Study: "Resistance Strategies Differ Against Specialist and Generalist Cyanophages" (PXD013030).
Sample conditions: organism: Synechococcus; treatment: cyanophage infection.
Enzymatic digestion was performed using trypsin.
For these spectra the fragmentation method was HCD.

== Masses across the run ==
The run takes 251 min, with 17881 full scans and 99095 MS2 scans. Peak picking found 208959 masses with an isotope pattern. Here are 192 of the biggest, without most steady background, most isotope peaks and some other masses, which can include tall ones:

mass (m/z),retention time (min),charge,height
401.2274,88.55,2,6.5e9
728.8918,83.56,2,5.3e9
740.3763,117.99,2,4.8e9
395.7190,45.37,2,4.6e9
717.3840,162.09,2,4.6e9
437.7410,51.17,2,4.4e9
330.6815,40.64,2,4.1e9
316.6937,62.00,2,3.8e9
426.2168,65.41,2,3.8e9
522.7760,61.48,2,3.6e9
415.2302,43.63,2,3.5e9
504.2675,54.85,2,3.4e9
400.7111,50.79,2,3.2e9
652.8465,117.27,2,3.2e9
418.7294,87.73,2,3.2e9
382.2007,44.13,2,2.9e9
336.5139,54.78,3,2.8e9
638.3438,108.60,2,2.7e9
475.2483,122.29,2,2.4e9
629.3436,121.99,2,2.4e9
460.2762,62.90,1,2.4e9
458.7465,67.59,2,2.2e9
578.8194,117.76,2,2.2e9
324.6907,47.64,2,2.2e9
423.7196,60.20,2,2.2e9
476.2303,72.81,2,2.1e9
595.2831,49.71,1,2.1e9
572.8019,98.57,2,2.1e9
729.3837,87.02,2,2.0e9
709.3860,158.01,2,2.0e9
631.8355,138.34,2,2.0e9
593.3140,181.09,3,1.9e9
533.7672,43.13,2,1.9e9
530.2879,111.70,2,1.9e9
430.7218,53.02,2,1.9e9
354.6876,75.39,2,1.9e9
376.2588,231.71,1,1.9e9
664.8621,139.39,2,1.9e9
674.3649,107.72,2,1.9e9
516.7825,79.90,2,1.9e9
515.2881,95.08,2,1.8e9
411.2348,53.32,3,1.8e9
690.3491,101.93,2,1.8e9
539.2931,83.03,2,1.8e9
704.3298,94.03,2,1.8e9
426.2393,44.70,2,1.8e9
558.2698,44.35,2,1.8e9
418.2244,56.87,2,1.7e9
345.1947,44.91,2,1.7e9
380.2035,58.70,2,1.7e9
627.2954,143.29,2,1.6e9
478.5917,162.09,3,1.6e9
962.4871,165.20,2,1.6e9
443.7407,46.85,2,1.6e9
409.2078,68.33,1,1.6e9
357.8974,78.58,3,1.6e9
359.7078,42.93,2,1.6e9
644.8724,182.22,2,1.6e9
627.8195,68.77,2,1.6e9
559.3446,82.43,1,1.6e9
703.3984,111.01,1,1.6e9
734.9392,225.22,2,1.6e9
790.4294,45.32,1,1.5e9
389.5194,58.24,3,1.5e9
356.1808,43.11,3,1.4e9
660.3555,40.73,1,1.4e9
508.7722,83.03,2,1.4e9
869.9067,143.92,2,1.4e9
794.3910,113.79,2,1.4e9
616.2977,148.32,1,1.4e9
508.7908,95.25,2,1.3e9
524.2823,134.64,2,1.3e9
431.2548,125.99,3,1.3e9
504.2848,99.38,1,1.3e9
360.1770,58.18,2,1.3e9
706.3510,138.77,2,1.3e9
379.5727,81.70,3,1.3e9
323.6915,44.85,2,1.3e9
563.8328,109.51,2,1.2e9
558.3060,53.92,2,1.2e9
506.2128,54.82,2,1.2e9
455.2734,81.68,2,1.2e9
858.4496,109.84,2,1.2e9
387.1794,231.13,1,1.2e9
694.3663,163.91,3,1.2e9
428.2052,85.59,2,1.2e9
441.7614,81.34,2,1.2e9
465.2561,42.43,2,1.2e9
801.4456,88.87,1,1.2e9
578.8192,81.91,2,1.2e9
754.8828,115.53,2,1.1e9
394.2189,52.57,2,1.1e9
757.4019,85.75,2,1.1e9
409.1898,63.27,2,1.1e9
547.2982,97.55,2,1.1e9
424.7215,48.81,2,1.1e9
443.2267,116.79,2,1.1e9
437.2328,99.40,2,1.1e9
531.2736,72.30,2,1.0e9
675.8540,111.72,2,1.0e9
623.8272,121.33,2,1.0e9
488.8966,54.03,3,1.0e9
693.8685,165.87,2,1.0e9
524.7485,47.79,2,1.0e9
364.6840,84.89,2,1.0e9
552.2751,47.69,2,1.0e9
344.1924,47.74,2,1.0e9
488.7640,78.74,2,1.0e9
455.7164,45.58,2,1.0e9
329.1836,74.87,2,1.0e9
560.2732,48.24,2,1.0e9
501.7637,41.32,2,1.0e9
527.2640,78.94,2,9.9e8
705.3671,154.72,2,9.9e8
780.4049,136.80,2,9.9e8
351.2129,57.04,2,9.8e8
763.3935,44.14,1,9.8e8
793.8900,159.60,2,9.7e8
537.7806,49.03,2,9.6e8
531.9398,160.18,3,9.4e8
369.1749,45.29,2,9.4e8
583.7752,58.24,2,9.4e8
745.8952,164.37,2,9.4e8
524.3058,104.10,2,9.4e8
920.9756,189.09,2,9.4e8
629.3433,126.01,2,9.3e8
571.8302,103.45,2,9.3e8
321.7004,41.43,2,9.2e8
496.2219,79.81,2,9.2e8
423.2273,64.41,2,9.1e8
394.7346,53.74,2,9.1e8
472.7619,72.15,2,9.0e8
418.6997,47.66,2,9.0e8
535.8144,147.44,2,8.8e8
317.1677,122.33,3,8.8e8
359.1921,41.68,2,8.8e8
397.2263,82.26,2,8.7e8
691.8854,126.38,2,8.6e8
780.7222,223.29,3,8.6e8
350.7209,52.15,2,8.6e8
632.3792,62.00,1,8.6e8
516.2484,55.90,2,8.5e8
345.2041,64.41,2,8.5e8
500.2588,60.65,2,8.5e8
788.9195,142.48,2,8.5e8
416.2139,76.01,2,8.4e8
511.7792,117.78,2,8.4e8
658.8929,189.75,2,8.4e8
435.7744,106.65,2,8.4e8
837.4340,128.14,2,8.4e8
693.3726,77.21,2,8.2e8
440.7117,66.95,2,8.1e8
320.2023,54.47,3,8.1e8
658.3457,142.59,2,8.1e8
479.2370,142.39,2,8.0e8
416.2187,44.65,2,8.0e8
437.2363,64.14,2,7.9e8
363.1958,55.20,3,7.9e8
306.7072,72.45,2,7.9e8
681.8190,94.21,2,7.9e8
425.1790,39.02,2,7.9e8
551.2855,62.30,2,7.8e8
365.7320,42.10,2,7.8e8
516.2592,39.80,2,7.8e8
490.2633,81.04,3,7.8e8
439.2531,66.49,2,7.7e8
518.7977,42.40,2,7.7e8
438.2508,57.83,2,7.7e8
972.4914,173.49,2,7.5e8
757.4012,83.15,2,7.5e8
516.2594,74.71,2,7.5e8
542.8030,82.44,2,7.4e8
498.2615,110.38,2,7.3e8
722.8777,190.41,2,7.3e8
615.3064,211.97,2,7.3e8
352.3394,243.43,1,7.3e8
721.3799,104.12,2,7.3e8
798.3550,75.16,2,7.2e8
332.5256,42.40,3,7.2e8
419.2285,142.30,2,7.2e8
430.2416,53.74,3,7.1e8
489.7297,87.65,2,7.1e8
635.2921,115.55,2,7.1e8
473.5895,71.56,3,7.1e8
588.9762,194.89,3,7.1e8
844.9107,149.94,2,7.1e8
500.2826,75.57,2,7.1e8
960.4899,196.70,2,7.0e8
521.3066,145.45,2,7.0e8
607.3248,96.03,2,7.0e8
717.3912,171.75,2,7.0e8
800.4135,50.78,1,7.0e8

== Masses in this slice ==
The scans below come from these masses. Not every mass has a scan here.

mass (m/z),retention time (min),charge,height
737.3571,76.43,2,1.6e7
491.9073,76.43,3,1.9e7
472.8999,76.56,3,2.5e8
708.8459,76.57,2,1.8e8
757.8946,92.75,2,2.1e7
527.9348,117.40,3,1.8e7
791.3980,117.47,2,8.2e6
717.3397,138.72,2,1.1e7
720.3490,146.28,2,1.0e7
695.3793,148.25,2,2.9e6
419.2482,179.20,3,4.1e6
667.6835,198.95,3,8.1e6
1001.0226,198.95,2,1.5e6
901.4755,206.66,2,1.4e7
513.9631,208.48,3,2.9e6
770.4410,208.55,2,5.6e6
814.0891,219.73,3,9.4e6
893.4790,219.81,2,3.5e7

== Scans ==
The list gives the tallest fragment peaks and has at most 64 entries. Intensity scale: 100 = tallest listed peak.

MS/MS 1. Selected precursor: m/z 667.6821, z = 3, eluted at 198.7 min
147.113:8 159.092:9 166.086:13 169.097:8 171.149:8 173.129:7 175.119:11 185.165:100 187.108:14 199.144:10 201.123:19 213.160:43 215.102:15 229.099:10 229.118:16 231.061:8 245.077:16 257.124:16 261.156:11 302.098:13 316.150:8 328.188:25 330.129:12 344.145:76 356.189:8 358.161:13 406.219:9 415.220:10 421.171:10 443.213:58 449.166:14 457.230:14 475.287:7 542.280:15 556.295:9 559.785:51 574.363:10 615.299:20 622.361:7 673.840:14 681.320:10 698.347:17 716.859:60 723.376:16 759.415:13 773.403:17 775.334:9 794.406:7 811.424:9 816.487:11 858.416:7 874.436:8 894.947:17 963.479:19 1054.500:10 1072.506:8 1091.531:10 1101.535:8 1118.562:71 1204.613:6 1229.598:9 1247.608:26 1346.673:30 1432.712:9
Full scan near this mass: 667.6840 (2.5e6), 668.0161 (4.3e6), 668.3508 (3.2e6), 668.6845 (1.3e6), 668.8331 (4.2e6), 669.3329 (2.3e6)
First choice: LVDDLVVEPFDHTFLNK
ID confidence: very strong
Annotated peaks:
147.113	y1
261.156	y2
622.361	y5
759.415	y6
874.436	y7
1118.562	y9
559.785	y9^2
1247.608	y10
1346.673	y11
673.840	y11^2
723.376	y12^2
894.947	y15^2
213.160	b2
328.188	b3
443.213	b4
556.295	b5
1101.535	y9-17
1229.598	y10-18
615.299	y10-18^2
185.165	a2
415.220	a4
171.149	int VV-28
187.108	int VD-28
199.144	int VV
201.123	int DL-28
215.102	int VD
229.118	int DL
231.061	int DD
330.129	int VDD
344.145	int DDL

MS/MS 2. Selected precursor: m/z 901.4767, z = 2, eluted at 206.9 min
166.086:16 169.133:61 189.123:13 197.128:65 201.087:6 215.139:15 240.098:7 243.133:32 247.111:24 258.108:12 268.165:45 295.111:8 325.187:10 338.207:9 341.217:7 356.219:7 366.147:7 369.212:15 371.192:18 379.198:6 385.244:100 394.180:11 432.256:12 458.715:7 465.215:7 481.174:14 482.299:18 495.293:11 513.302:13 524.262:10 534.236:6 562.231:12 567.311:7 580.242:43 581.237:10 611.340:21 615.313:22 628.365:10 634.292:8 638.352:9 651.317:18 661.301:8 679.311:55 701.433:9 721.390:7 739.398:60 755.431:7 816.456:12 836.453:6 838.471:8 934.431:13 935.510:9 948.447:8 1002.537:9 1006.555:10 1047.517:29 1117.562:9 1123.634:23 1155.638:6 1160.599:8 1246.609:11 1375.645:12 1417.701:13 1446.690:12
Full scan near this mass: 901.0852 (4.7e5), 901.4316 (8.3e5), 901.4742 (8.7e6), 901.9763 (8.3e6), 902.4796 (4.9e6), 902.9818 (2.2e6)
First choice: VM[+15.9949]FADVPTGIIEQPVAV
ID confidence: very strong
Annotated peaks:
189.123	y2
385.244	y4
513.302	y5
755.431	y7
1123.634	y11
247.111	b2
394.180	b3
465.215	b4
580.242	b5
679.311	b6
934.431	b9
1047.517	b10
1160.599	b11
1417.701	b13
562.231	b5-18
615.313	b6-64
661.301	b6-18
651.317	a6
268.165	int PVA
325.187	int QPV
338.207	int IIE-18
356.219	int IIE
366.147	int M[+15.9949]FA
369.212	int PTGI
371.192	int IEQ
481.174	int M[+15.9949]FAD
482.299	int PTGII
611.340	int PTGIIE

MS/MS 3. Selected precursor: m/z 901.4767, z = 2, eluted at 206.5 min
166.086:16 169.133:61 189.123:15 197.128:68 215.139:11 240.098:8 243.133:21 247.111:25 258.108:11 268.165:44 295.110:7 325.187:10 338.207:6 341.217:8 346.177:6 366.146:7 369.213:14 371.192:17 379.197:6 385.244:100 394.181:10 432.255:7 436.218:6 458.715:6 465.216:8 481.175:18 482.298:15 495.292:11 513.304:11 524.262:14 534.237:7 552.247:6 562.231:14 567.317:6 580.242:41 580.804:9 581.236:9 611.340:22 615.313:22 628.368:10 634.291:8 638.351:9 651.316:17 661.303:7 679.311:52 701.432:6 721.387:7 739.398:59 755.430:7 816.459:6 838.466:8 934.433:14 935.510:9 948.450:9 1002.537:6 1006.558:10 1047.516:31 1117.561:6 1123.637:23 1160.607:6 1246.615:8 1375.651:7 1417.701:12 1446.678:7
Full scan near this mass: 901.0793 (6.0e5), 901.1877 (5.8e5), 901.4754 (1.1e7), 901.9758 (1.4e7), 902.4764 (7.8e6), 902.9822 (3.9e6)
The same precursor as scan 2 and at about the same time. Shared peaks include scan 2's b10, b11, b13, y2, y4, y5, y7 and y11.
First choice: VM[+15.9949]FADVPTGIIEQPVAV
ID confidence: very strong
Annotated peaks:
189.123	y2
385.244	y4
513.304	y5
755.430	y7
1123.637	y11
247.111	b2
394.181	b3
465.216	b4
580.242	b5
679.311	b6
934.433	b9
1047.516	b10
1160.607	b11
1417.701	b13
562.231	b5-18
615.313	b6-64
661.303	b6-18
552.247	a5
651.316	a6
268.165	int PVA
325.187	int QPV
366.146	int M[+15.9949]FA
369.213	int PTGI
371.192	int IEQ
481.175	int M[+15.9949]FAD
482.298	int PTGII
611.340	int PTGIIE

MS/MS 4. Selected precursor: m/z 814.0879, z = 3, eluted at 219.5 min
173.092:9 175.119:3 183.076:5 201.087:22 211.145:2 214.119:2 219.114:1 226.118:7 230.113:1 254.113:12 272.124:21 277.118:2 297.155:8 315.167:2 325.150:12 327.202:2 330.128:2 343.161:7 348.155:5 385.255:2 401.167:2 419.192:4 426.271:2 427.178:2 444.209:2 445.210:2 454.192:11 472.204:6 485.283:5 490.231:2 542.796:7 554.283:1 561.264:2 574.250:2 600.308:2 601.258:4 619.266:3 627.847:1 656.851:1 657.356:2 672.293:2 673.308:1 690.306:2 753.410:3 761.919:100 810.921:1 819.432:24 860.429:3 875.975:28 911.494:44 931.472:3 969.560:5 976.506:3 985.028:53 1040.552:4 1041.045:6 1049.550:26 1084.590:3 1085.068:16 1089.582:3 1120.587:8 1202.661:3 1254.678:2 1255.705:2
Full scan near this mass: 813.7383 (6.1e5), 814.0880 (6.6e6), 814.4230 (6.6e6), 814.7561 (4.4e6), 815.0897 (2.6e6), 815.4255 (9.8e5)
First choice: EAAAEFALDPLLDDLSNNRPLR
ID confidence: very strong
Annotated peaks:
175.119	y1
385.255	y3
969.560	y8
485.283	y8^2
1084.590	y9
542.796	y9^2
600.308	y10^2
656.851	y11^2
761.919	y13^2
819.432	y14^2
875.975	y15^2
911.494	y16^2
985.028	y17^2
1049.550	y18^2
1085.068	y19^2
1120.587	y20^2
201.087	b2
272.124	b3
343.161	b4
472.204	b5
619.266	b6
690.306	b7
753.410	y13-17^2
810.921	y14-17^2
976.506	y17-17^2
1040.552	y18-18^2
1041.045	y18-17^2
183.076	b2-18
254.113	b3-18
325.150	b4-18
454.192	b5-18
601.258	b6-18
672.293	b7-18
173.092	a2
315.167	a4
444.209	a5
211.145	int PL
214.119	int AAA
219.114	int FA
277.118	int EF
348.155	int AEF
419.192	int AAEF
554.283	int PLLDD

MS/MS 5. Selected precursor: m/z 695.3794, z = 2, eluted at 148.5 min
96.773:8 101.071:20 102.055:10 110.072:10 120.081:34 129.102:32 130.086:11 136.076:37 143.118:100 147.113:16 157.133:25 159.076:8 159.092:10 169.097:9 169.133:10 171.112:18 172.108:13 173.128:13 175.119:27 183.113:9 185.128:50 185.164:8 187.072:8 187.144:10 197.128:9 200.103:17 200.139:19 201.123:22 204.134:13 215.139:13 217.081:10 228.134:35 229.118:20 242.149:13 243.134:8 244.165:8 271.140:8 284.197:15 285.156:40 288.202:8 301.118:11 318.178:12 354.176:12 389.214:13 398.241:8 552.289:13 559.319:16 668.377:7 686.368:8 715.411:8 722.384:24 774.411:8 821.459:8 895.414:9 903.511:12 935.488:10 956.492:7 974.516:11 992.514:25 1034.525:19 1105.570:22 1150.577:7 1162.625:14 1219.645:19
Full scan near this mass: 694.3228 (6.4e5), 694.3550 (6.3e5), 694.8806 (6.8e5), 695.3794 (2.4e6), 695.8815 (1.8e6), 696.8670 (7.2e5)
First choice: [+57.0215]-LGGLGNVYGLAGNK
ID confidence: strong
Annotated peaks:
147.113	y1
318.178	y3
389.214	y4
559.319	y6
722.384	y7
821.459	y8
935.488	y9
992.514	y10
1162.625	y12
1219.645	y13
171.112	b1
228.134	b2
285.156	b3
398.241	b4
668.377	b7
129.102	y1-18
130.086	y1-17
143.118	a1
200.139	a2
686.368	prec-18^2
157.133	int LA-28
185.128	int LA
242.149	int GLA
271.140	int GNV
136.076	imm(Y)

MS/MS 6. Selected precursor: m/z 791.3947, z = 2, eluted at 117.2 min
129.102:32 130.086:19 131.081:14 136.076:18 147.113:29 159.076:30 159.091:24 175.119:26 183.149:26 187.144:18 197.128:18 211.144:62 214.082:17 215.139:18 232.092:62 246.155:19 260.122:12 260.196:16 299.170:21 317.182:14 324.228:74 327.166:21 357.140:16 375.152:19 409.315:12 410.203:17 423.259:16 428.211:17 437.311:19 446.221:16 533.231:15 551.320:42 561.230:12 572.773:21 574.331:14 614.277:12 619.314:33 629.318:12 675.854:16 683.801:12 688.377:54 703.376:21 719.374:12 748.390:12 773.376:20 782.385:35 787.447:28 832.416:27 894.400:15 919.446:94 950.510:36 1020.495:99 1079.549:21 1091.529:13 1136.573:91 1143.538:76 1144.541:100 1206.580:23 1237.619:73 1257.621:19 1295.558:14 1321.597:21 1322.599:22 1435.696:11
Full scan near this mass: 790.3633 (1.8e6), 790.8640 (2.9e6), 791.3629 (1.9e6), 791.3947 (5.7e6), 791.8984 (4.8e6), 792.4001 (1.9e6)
First choice: SGSLTGEYVHGAYLK
ID confidence: very strong
Annotated peaks:
147.113	y1
260.196	y2
423.259	y3
551.320	y5
688.377	y6
787.447	y7
950.510	y8
1079.549	y9
1136.573	y10
1237.619	y11
619.314	y11^2
675.854	y12^2
719.374	y13^2
232.092	b3
446.221	b5
1322.599	b13
1435.696	b14
129.102	y1-18
130.086	y1-17
214.082	b3-18
327.166	b4-18
428.211	b5-18
614.277	b7-18
782.385	prec-18^2
136.076	imm(Y)

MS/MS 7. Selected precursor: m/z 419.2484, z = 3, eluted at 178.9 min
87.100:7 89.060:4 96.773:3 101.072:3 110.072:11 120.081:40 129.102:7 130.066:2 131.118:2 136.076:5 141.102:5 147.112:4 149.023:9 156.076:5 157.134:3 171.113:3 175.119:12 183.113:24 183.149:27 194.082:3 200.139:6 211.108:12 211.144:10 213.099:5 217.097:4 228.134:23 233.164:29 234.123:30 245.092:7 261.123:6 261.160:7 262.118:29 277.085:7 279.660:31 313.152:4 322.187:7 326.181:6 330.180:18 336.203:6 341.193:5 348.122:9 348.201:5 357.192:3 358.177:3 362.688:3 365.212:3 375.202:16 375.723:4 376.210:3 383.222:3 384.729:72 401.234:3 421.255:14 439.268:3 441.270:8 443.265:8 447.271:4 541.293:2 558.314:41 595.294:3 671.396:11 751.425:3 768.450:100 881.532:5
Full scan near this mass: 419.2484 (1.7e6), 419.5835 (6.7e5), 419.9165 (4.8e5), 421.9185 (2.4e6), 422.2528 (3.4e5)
First choice: LNFIPIHVFR
ID confidence: very strong
Annotated peaks:
175.119	y1
322.187	y2
421.255	y3
558.314	y4
279.660	y4^2
671.396	y5
336.203	y5^2
768.450	y6
384.729	y6^2
881.532	y7
441.270	y7^2
228.134	b2
375.202	b3
541.293	y4-17
751.425	y6-17
211.108	b2-17
357.192	b3-18
358.177	b3-17
200.139	a2
183.149	int IP-28
211.144	int IP
233.164	int FI-28
234.123	int NF-28
261.160	int FI
262.118	int NF
348.201	int PIH
447.271	int PIHV
110.072	imm(H)
120.081	imm(F)

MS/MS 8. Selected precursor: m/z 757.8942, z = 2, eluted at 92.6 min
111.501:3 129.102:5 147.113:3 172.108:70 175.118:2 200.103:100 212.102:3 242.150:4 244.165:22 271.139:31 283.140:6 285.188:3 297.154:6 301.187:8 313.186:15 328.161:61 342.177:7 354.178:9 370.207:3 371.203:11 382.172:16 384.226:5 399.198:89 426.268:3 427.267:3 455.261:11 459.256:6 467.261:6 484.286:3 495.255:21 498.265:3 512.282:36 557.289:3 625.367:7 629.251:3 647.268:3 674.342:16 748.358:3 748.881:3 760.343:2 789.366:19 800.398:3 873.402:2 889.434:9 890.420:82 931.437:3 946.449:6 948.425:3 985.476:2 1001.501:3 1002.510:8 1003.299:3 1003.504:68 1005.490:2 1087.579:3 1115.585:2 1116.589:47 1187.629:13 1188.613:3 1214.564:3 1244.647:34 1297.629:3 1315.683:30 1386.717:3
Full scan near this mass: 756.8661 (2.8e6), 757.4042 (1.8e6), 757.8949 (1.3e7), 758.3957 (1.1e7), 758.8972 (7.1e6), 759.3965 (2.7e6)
First choice: AAGQALTTP[+15.9949]PLESSR
ID confidence: very weak
Could also be: AAGQALTTPP[+15.9949]LESSR [very weak]
Positional isomers that this scan does not fully resolve.
Annotated peaks for the first candidate:
175.118	y1
1003.504	y9
1116.589	y10
1187.629	y11
1315.683	y12
200.103	b3
328.161	b4
399.198	b5
512.282	b6
382.172	b5-17
495.255	b6-17
172.108	a3
371.203	a5
484.286	a6
748.881	prec-18^2
313.186	int QAL
370.207	int GQAL

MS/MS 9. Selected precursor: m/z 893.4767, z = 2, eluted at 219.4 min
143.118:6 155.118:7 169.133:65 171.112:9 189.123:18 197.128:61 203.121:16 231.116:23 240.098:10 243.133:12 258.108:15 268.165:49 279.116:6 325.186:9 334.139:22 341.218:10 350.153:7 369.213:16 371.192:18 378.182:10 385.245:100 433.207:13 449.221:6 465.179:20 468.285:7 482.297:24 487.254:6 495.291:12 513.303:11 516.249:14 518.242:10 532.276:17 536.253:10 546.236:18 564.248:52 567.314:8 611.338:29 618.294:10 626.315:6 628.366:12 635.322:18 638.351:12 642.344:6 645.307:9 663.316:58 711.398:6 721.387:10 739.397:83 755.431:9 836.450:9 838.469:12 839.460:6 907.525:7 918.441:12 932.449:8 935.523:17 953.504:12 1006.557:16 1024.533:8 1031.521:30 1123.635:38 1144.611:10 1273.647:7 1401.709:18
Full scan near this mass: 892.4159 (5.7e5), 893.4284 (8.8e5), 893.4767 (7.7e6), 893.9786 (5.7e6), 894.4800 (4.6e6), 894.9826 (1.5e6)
Compared with scan 2, the neutral mass is about 16.00 Da lighter. The peaks in common include scan 2's y2, y4, y5, y7 and y11. Shifted by that mass: scan 2's b2 to 231.116, b3 to 378.182, b4 to 449.221, b5 to 564.248, b6 to 663.316.
First choice: VMFADVPTGIIEQPVAV
ID confidence: very strong
Annotated peaks:
189.123	y2
385.245	y4
513.303	y5
642.344	y6
755.431	y7
1123.635	y11
231.116	b2
378.182	b3
449.221	b4
564.248	b5
663.316	b6
918.441	b9
1031.521	b10
1144.611	b11
1273.647	b12
1401.709	b13
171.112	y2-18
907.525	y9-18
546.236	b5-18
645.307	b6-18
203.121	a2
536.253	a5
635.322	a6
268.165	int PVA
325.186	int QPV
334.139	int FAD
350.153	int MFA
369.213	int PTGI
371.192	int IEQ
433.207	int FADV
465.179	int MFAD
482.297	int PTGII
611.338	int PTGIIE

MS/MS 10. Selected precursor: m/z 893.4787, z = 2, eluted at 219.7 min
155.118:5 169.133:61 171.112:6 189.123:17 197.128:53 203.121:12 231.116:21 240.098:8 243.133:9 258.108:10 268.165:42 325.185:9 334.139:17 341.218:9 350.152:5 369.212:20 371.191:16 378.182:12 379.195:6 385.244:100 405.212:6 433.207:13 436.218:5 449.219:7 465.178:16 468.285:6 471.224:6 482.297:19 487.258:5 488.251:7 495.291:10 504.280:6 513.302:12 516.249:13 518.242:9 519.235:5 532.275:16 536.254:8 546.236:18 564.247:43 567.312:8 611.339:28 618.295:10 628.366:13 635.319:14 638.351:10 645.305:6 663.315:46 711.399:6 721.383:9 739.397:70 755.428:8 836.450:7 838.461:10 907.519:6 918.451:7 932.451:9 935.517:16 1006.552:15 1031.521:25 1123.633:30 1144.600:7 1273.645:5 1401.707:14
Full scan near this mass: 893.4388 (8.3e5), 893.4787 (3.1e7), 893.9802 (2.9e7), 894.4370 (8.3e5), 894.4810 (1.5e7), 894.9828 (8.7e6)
Same precursor as scan 9 and at about the same time. The peaks in common include scan 9's b11, b12, b13, y2, y4, y5, y7 and y11.
First choice: VMFADVPTGIIEQPVAV
ID confidence: very strong
Annotated peaks:
189.123	y2
385.244	y4
513.302	y5
755.428	y7
1123.633	y11
231.116	b2
378.182	b3
449.219	b4
564.247	b5
663.315	b6
1031.521	b10
1144.600	b11
1273.645	b12
1401.707	b13
171.112	y2-18
907.519	y9-18
546.236	b5-18
645.305	b6-18
203.121	a2
536.254	a5
635.319	a6
268.165	int PVA
325.185	int QPV
334.139	int FAD
350.152	int MFA
369.212	int PTGI
371.191	int IEQ
433.207	int FADV
465.178	int MFAD
482.297	int PTGII
611.339	int PTGIIE

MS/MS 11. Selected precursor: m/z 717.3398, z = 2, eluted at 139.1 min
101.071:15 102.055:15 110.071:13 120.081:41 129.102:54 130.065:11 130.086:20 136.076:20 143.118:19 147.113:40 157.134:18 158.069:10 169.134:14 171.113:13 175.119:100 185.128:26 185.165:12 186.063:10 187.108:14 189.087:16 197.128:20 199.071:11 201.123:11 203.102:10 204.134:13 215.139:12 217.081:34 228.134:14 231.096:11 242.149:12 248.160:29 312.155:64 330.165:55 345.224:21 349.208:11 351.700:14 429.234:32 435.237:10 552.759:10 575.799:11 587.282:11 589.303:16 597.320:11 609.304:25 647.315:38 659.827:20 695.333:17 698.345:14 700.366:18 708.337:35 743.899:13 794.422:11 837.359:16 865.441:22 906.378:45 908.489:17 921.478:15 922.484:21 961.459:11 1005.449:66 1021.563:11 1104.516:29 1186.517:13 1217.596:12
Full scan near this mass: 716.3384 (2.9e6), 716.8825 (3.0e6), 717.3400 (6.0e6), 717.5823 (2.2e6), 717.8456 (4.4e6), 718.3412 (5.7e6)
First choice: DTLVVGDDTFTTK, carrying a sodium ion in place of a proton (+21.982 Da) at an undetermined site
ID confidence: strong
Annotated peaks:
147.113	y1
248.160	y2
349.208	y3
597.320	y5
906.378	y8
1005.449	y9
1104.516	y10
552.759	y10^2
1217.596	y11
609.304	y11^2
659.827	y12^2
217.081	b2
330.165	b3
429.234	b4
837.359	b8
1186.517	b11
129.102	y1-18
130.086	y1-17
199.071	b2-18
312.155	b3-18
189.087	a2
708.337	prec-18^2
197.128	int TL-18
203.102	int TT
215.139	int TL
120.081	imm(F)

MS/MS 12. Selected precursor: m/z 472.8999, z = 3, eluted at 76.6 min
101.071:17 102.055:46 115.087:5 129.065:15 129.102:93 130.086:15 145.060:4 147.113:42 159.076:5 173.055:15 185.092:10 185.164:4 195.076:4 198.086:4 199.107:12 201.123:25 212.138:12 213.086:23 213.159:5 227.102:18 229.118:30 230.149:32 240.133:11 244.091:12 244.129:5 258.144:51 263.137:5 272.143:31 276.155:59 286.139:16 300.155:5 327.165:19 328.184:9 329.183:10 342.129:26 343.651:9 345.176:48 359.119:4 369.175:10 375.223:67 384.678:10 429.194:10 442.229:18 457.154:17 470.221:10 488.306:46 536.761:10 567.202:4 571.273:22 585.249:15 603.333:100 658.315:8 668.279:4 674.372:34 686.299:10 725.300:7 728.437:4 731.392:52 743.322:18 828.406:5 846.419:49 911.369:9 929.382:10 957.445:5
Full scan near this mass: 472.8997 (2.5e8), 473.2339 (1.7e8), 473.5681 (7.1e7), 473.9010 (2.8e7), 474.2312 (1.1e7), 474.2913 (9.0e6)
First choice: TKDPEDGADLVEK
ID confidence: very strong
Annotated peaks:
147.113	y1
276.155	y2
375.223	y3
488.306	y4
603.333	y5
674.372	y6
731.392	y7
846.419	y8
536.761	y10^2
658.315	y12^2
230.149	b2
345.176	b3
442.229	b4
571.273	b5
286.139	b5^2
686.299	b6
343.651	b6^2
743.322	b7
929.382	b9
129.102	y1-18
130.086	y1-17
258.144	y2-18
828.406	y8-18
957.445	y9-18
212.138	b2-18
327.165	b3-18
911.369	b9-18
101.071	int GA-28
129.065	int GA
145.060	int DG-28
173.055	int DG
185.092	int DP-28
185.164	int LV-28
199.107	int PE-28
201.123	int DL-28
213.086	int DP
213.159	int LV
227.102	int PE
229.118	int DL
244.091	int DGA
244.129	int KD
300.155	int ADL
328.184	int DLV
342.129	int DPE
359.119	int DGAD
457.154	int DPED
470.221	int KDPE
102.055	imm(E)

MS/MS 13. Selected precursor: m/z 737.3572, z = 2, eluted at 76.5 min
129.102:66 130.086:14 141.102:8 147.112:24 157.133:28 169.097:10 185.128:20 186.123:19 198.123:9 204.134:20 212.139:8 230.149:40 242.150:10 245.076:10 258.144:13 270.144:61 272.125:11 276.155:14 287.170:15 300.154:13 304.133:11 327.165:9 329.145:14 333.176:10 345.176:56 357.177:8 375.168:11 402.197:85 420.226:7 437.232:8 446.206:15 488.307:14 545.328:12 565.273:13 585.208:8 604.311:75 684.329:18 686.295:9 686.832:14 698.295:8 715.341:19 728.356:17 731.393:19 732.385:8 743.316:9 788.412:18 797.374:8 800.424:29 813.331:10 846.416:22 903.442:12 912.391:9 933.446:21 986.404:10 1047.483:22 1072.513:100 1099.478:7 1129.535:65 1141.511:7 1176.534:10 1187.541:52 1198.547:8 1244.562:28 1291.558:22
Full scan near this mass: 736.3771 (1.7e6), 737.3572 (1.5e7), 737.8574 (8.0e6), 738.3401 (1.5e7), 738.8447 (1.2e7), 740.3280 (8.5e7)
Relative to scan 12, this peptide measures about 57.02 Da heavier. The peaks in common include scan 12's b2, b3, b6, b7, y1, y2 and y4. Shifted by that mass, divided by the ion's charge: that scan's b9 to 986.404, y6 to 731.393, y7 to 788.412, y8 to 903.442, y10^2 to 565.273.
First choice: TKDPEDGAD[+57.0215]LVEK
ID confidence: moderate
Annotated peaks:
147.112	y1
276.155	y2
488.307	y4
731.393	y6
788.412	y7
903.442	y8
1129.535	y10
565.273	y10^2
1244.562	y11
686.832	y12^2
230.149	b2
345.176	b3
686.295	b6
743.316	b7
986.404	b9
1099.478	b10
1198.547	b11
129.102	y1-18
130.086	y1-17
258.144	y2-18
212.139	b2-18
327.165	b3-18
728.356	prec-18^2
357.177	int AD[+57.0215]L

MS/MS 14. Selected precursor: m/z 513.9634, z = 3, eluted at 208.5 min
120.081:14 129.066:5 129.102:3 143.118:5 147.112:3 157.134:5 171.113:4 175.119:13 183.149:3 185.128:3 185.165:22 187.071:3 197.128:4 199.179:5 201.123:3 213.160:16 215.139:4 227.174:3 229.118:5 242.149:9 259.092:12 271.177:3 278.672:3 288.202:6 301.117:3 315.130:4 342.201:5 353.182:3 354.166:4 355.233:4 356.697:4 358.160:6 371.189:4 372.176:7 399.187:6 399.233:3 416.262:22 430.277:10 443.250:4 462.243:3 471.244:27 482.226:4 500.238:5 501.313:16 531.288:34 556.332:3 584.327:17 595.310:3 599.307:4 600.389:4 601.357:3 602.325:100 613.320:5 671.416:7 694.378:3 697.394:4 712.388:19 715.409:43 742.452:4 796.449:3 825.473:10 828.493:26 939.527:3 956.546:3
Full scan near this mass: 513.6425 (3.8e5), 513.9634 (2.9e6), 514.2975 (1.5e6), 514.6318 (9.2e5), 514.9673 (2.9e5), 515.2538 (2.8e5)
First choice: IVEEIQLLADQLR
ID confidence: very strong
Annotated peaks:
175.119	y1
288.202	y2
416.262	y3
531.288	y4
602.325	y5
715.409	y6
828.493	y7
956.546	y8
213.160	b2
342.201	b3
471.244	b4
584.327	b5
712.388	b6
825.473	b7
271.177	y2-17
399.233	y3-17
697.394	y6-18
939.527	y8-17
694.378	b6-18
185.165	a2
443.250	a4
556.332	a5
157.134	int LA-28
185.128	int LA
187.071	int AD
199.179	int LL-28
201.123	int VE-28
227.174	int LL
229.118	int VE
242.149	int IQ
259.092	int EE
315.130	int ADQ
353.182	int EIQ-18
354.166	int EEI-18
355.233	int IQL
358.160	int VEE
371.189	int EIQ
372.176	int EEI
500.238	int EEIQ

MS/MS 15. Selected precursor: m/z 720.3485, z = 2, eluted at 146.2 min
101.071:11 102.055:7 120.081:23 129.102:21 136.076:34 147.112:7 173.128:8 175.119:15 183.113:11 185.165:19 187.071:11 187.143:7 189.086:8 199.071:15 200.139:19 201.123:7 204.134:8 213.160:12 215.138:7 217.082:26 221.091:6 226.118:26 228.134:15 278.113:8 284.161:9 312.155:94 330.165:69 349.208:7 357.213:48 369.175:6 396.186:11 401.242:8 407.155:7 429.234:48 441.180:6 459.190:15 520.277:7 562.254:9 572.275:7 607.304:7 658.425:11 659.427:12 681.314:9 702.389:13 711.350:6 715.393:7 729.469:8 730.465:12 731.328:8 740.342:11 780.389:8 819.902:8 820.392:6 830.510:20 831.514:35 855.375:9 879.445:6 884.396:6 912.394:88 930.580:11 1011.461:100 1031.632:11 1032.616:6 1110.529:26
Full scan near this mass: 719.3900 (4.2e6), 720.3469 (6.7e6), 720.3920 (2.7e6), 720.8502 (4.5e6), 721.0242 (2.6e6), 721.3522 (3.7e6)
Compared with scan 11, this peptide measures about 6.02 Da heavier. Shared peaks include that scan's b2, b3, b4, y1 and y3. Moved by the same mass: that scan's y8 to 912.394, y9 to 1011.461, y10 to 1110.529.
First choice: DTLVVGDDT[+27.9949]FTTK
ID confidence: moderate
Annotated peaks:
147.112	y1
349.208	y3
740.342	y6
855.375	y7
912.394	y8
1011.461	y9
1110.529	y10
217.082	b2
330.165	b3
429.234	b4
129.102	y1-18
607.304	y5-18
199.071	b2-18
312.155	b3-18
189.086	a2
401.242	a4
185.165	int LV-28
187.143	int TL-28
213.160	int LV
215.138	int TL
120.081	imm(F)

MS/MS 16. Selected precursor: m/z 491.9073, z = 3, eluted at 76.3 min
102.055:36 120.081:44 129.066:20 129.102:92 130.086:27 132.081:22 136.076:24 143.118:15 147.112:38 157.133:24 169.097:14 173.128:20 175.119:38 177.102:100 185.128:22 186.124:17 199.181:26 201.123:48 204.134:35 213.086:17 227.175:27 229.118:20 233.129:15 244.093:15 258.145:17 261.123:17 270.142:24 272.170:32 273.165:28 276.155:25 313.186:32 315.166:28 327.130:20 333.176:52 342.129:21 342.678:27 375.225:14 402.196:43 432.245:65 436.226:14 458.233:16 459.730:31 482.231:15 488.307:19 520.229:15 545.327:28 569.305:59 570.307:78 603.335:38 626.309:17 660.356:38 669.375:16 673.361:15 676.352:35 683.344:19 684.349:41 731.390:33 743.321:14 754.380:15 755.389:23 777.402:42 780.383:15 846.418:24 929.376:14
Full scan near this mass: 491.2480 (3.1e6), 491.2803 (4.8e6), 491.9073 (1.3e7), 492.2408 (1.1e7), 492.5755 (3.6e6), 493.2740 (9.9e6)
Relative to scan 12, the neutral mass is about 57.02 Da heavier. The peaks in common include that scan's y1, y2, y3, y4, y5, y7 and y8. Shifted by that mass: scan 12's b3 to 402.196, b6 to 743.321.
First choice: [+57.0215]-TKDPEDGADLVEK
ID confidence: weak
Could also be: TK[+57.0215]DPEDGADLVEK [very weak]
Positional isomers that this scan does not fully resolve.
Annotated peaks for the first candidate:
147.112	y1
276.155	y2
375.225	y3
488.307	y4
603.335	y5
731.390	y7
846.418	y8
402.196	b3
743.321	b6
129.102	y1-18
130.086	y1-17
258.145	y2-18
270.142	b2-17
102.055	imm(E)

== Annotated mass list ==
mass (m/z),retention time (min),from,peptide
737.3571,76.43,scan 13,TKDPEDGAD[+57.0215]LVEK (uncertain)
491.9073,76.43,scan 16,[+57.0215]-TKDPEDGADLVEK (uncertain)
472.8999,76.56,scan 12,TKDPEDGADLVEK
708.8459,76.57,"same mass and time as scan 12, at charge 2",TKDPEDGADLVEK
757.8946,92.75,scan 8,AAGQALTTP[+15.9949]PLESSR (only a guess)
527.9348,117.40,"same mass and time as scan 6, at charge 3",SGSLTGEYVHGAYLK
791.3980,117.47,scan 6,SGSLTGEYVHGAYLK
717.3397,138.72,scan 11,DTLVVGDDTFTTK with a sodium ion in place of a proton (+21.982 Da); the site is not settled
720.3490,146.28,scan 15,DTLVVGDDT[+27.9949]FTTK (uncertain)
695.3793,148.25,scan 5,[+57.0215]-LGGLGNVYGLAGNK
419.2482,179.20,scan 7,LNFIPIHVFR
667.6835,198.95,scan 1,LVDDLVVEPFDHTFLNK
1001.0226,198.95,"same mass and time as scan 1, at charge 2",LVDDLVVEPFDHTFLNK
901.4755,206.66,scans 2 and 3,VM[+15.9949]FADVPTGIIEQPVAV
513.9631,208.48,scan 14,IVEEIQLLADQLR
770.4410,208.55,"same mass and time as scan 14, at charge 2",IVEEIQLLADQLR
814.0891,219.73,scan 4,EAAAEFALDPLLDDLSNNRPLR
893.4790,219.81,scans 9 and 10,VMFADVPTGIIEQPVAV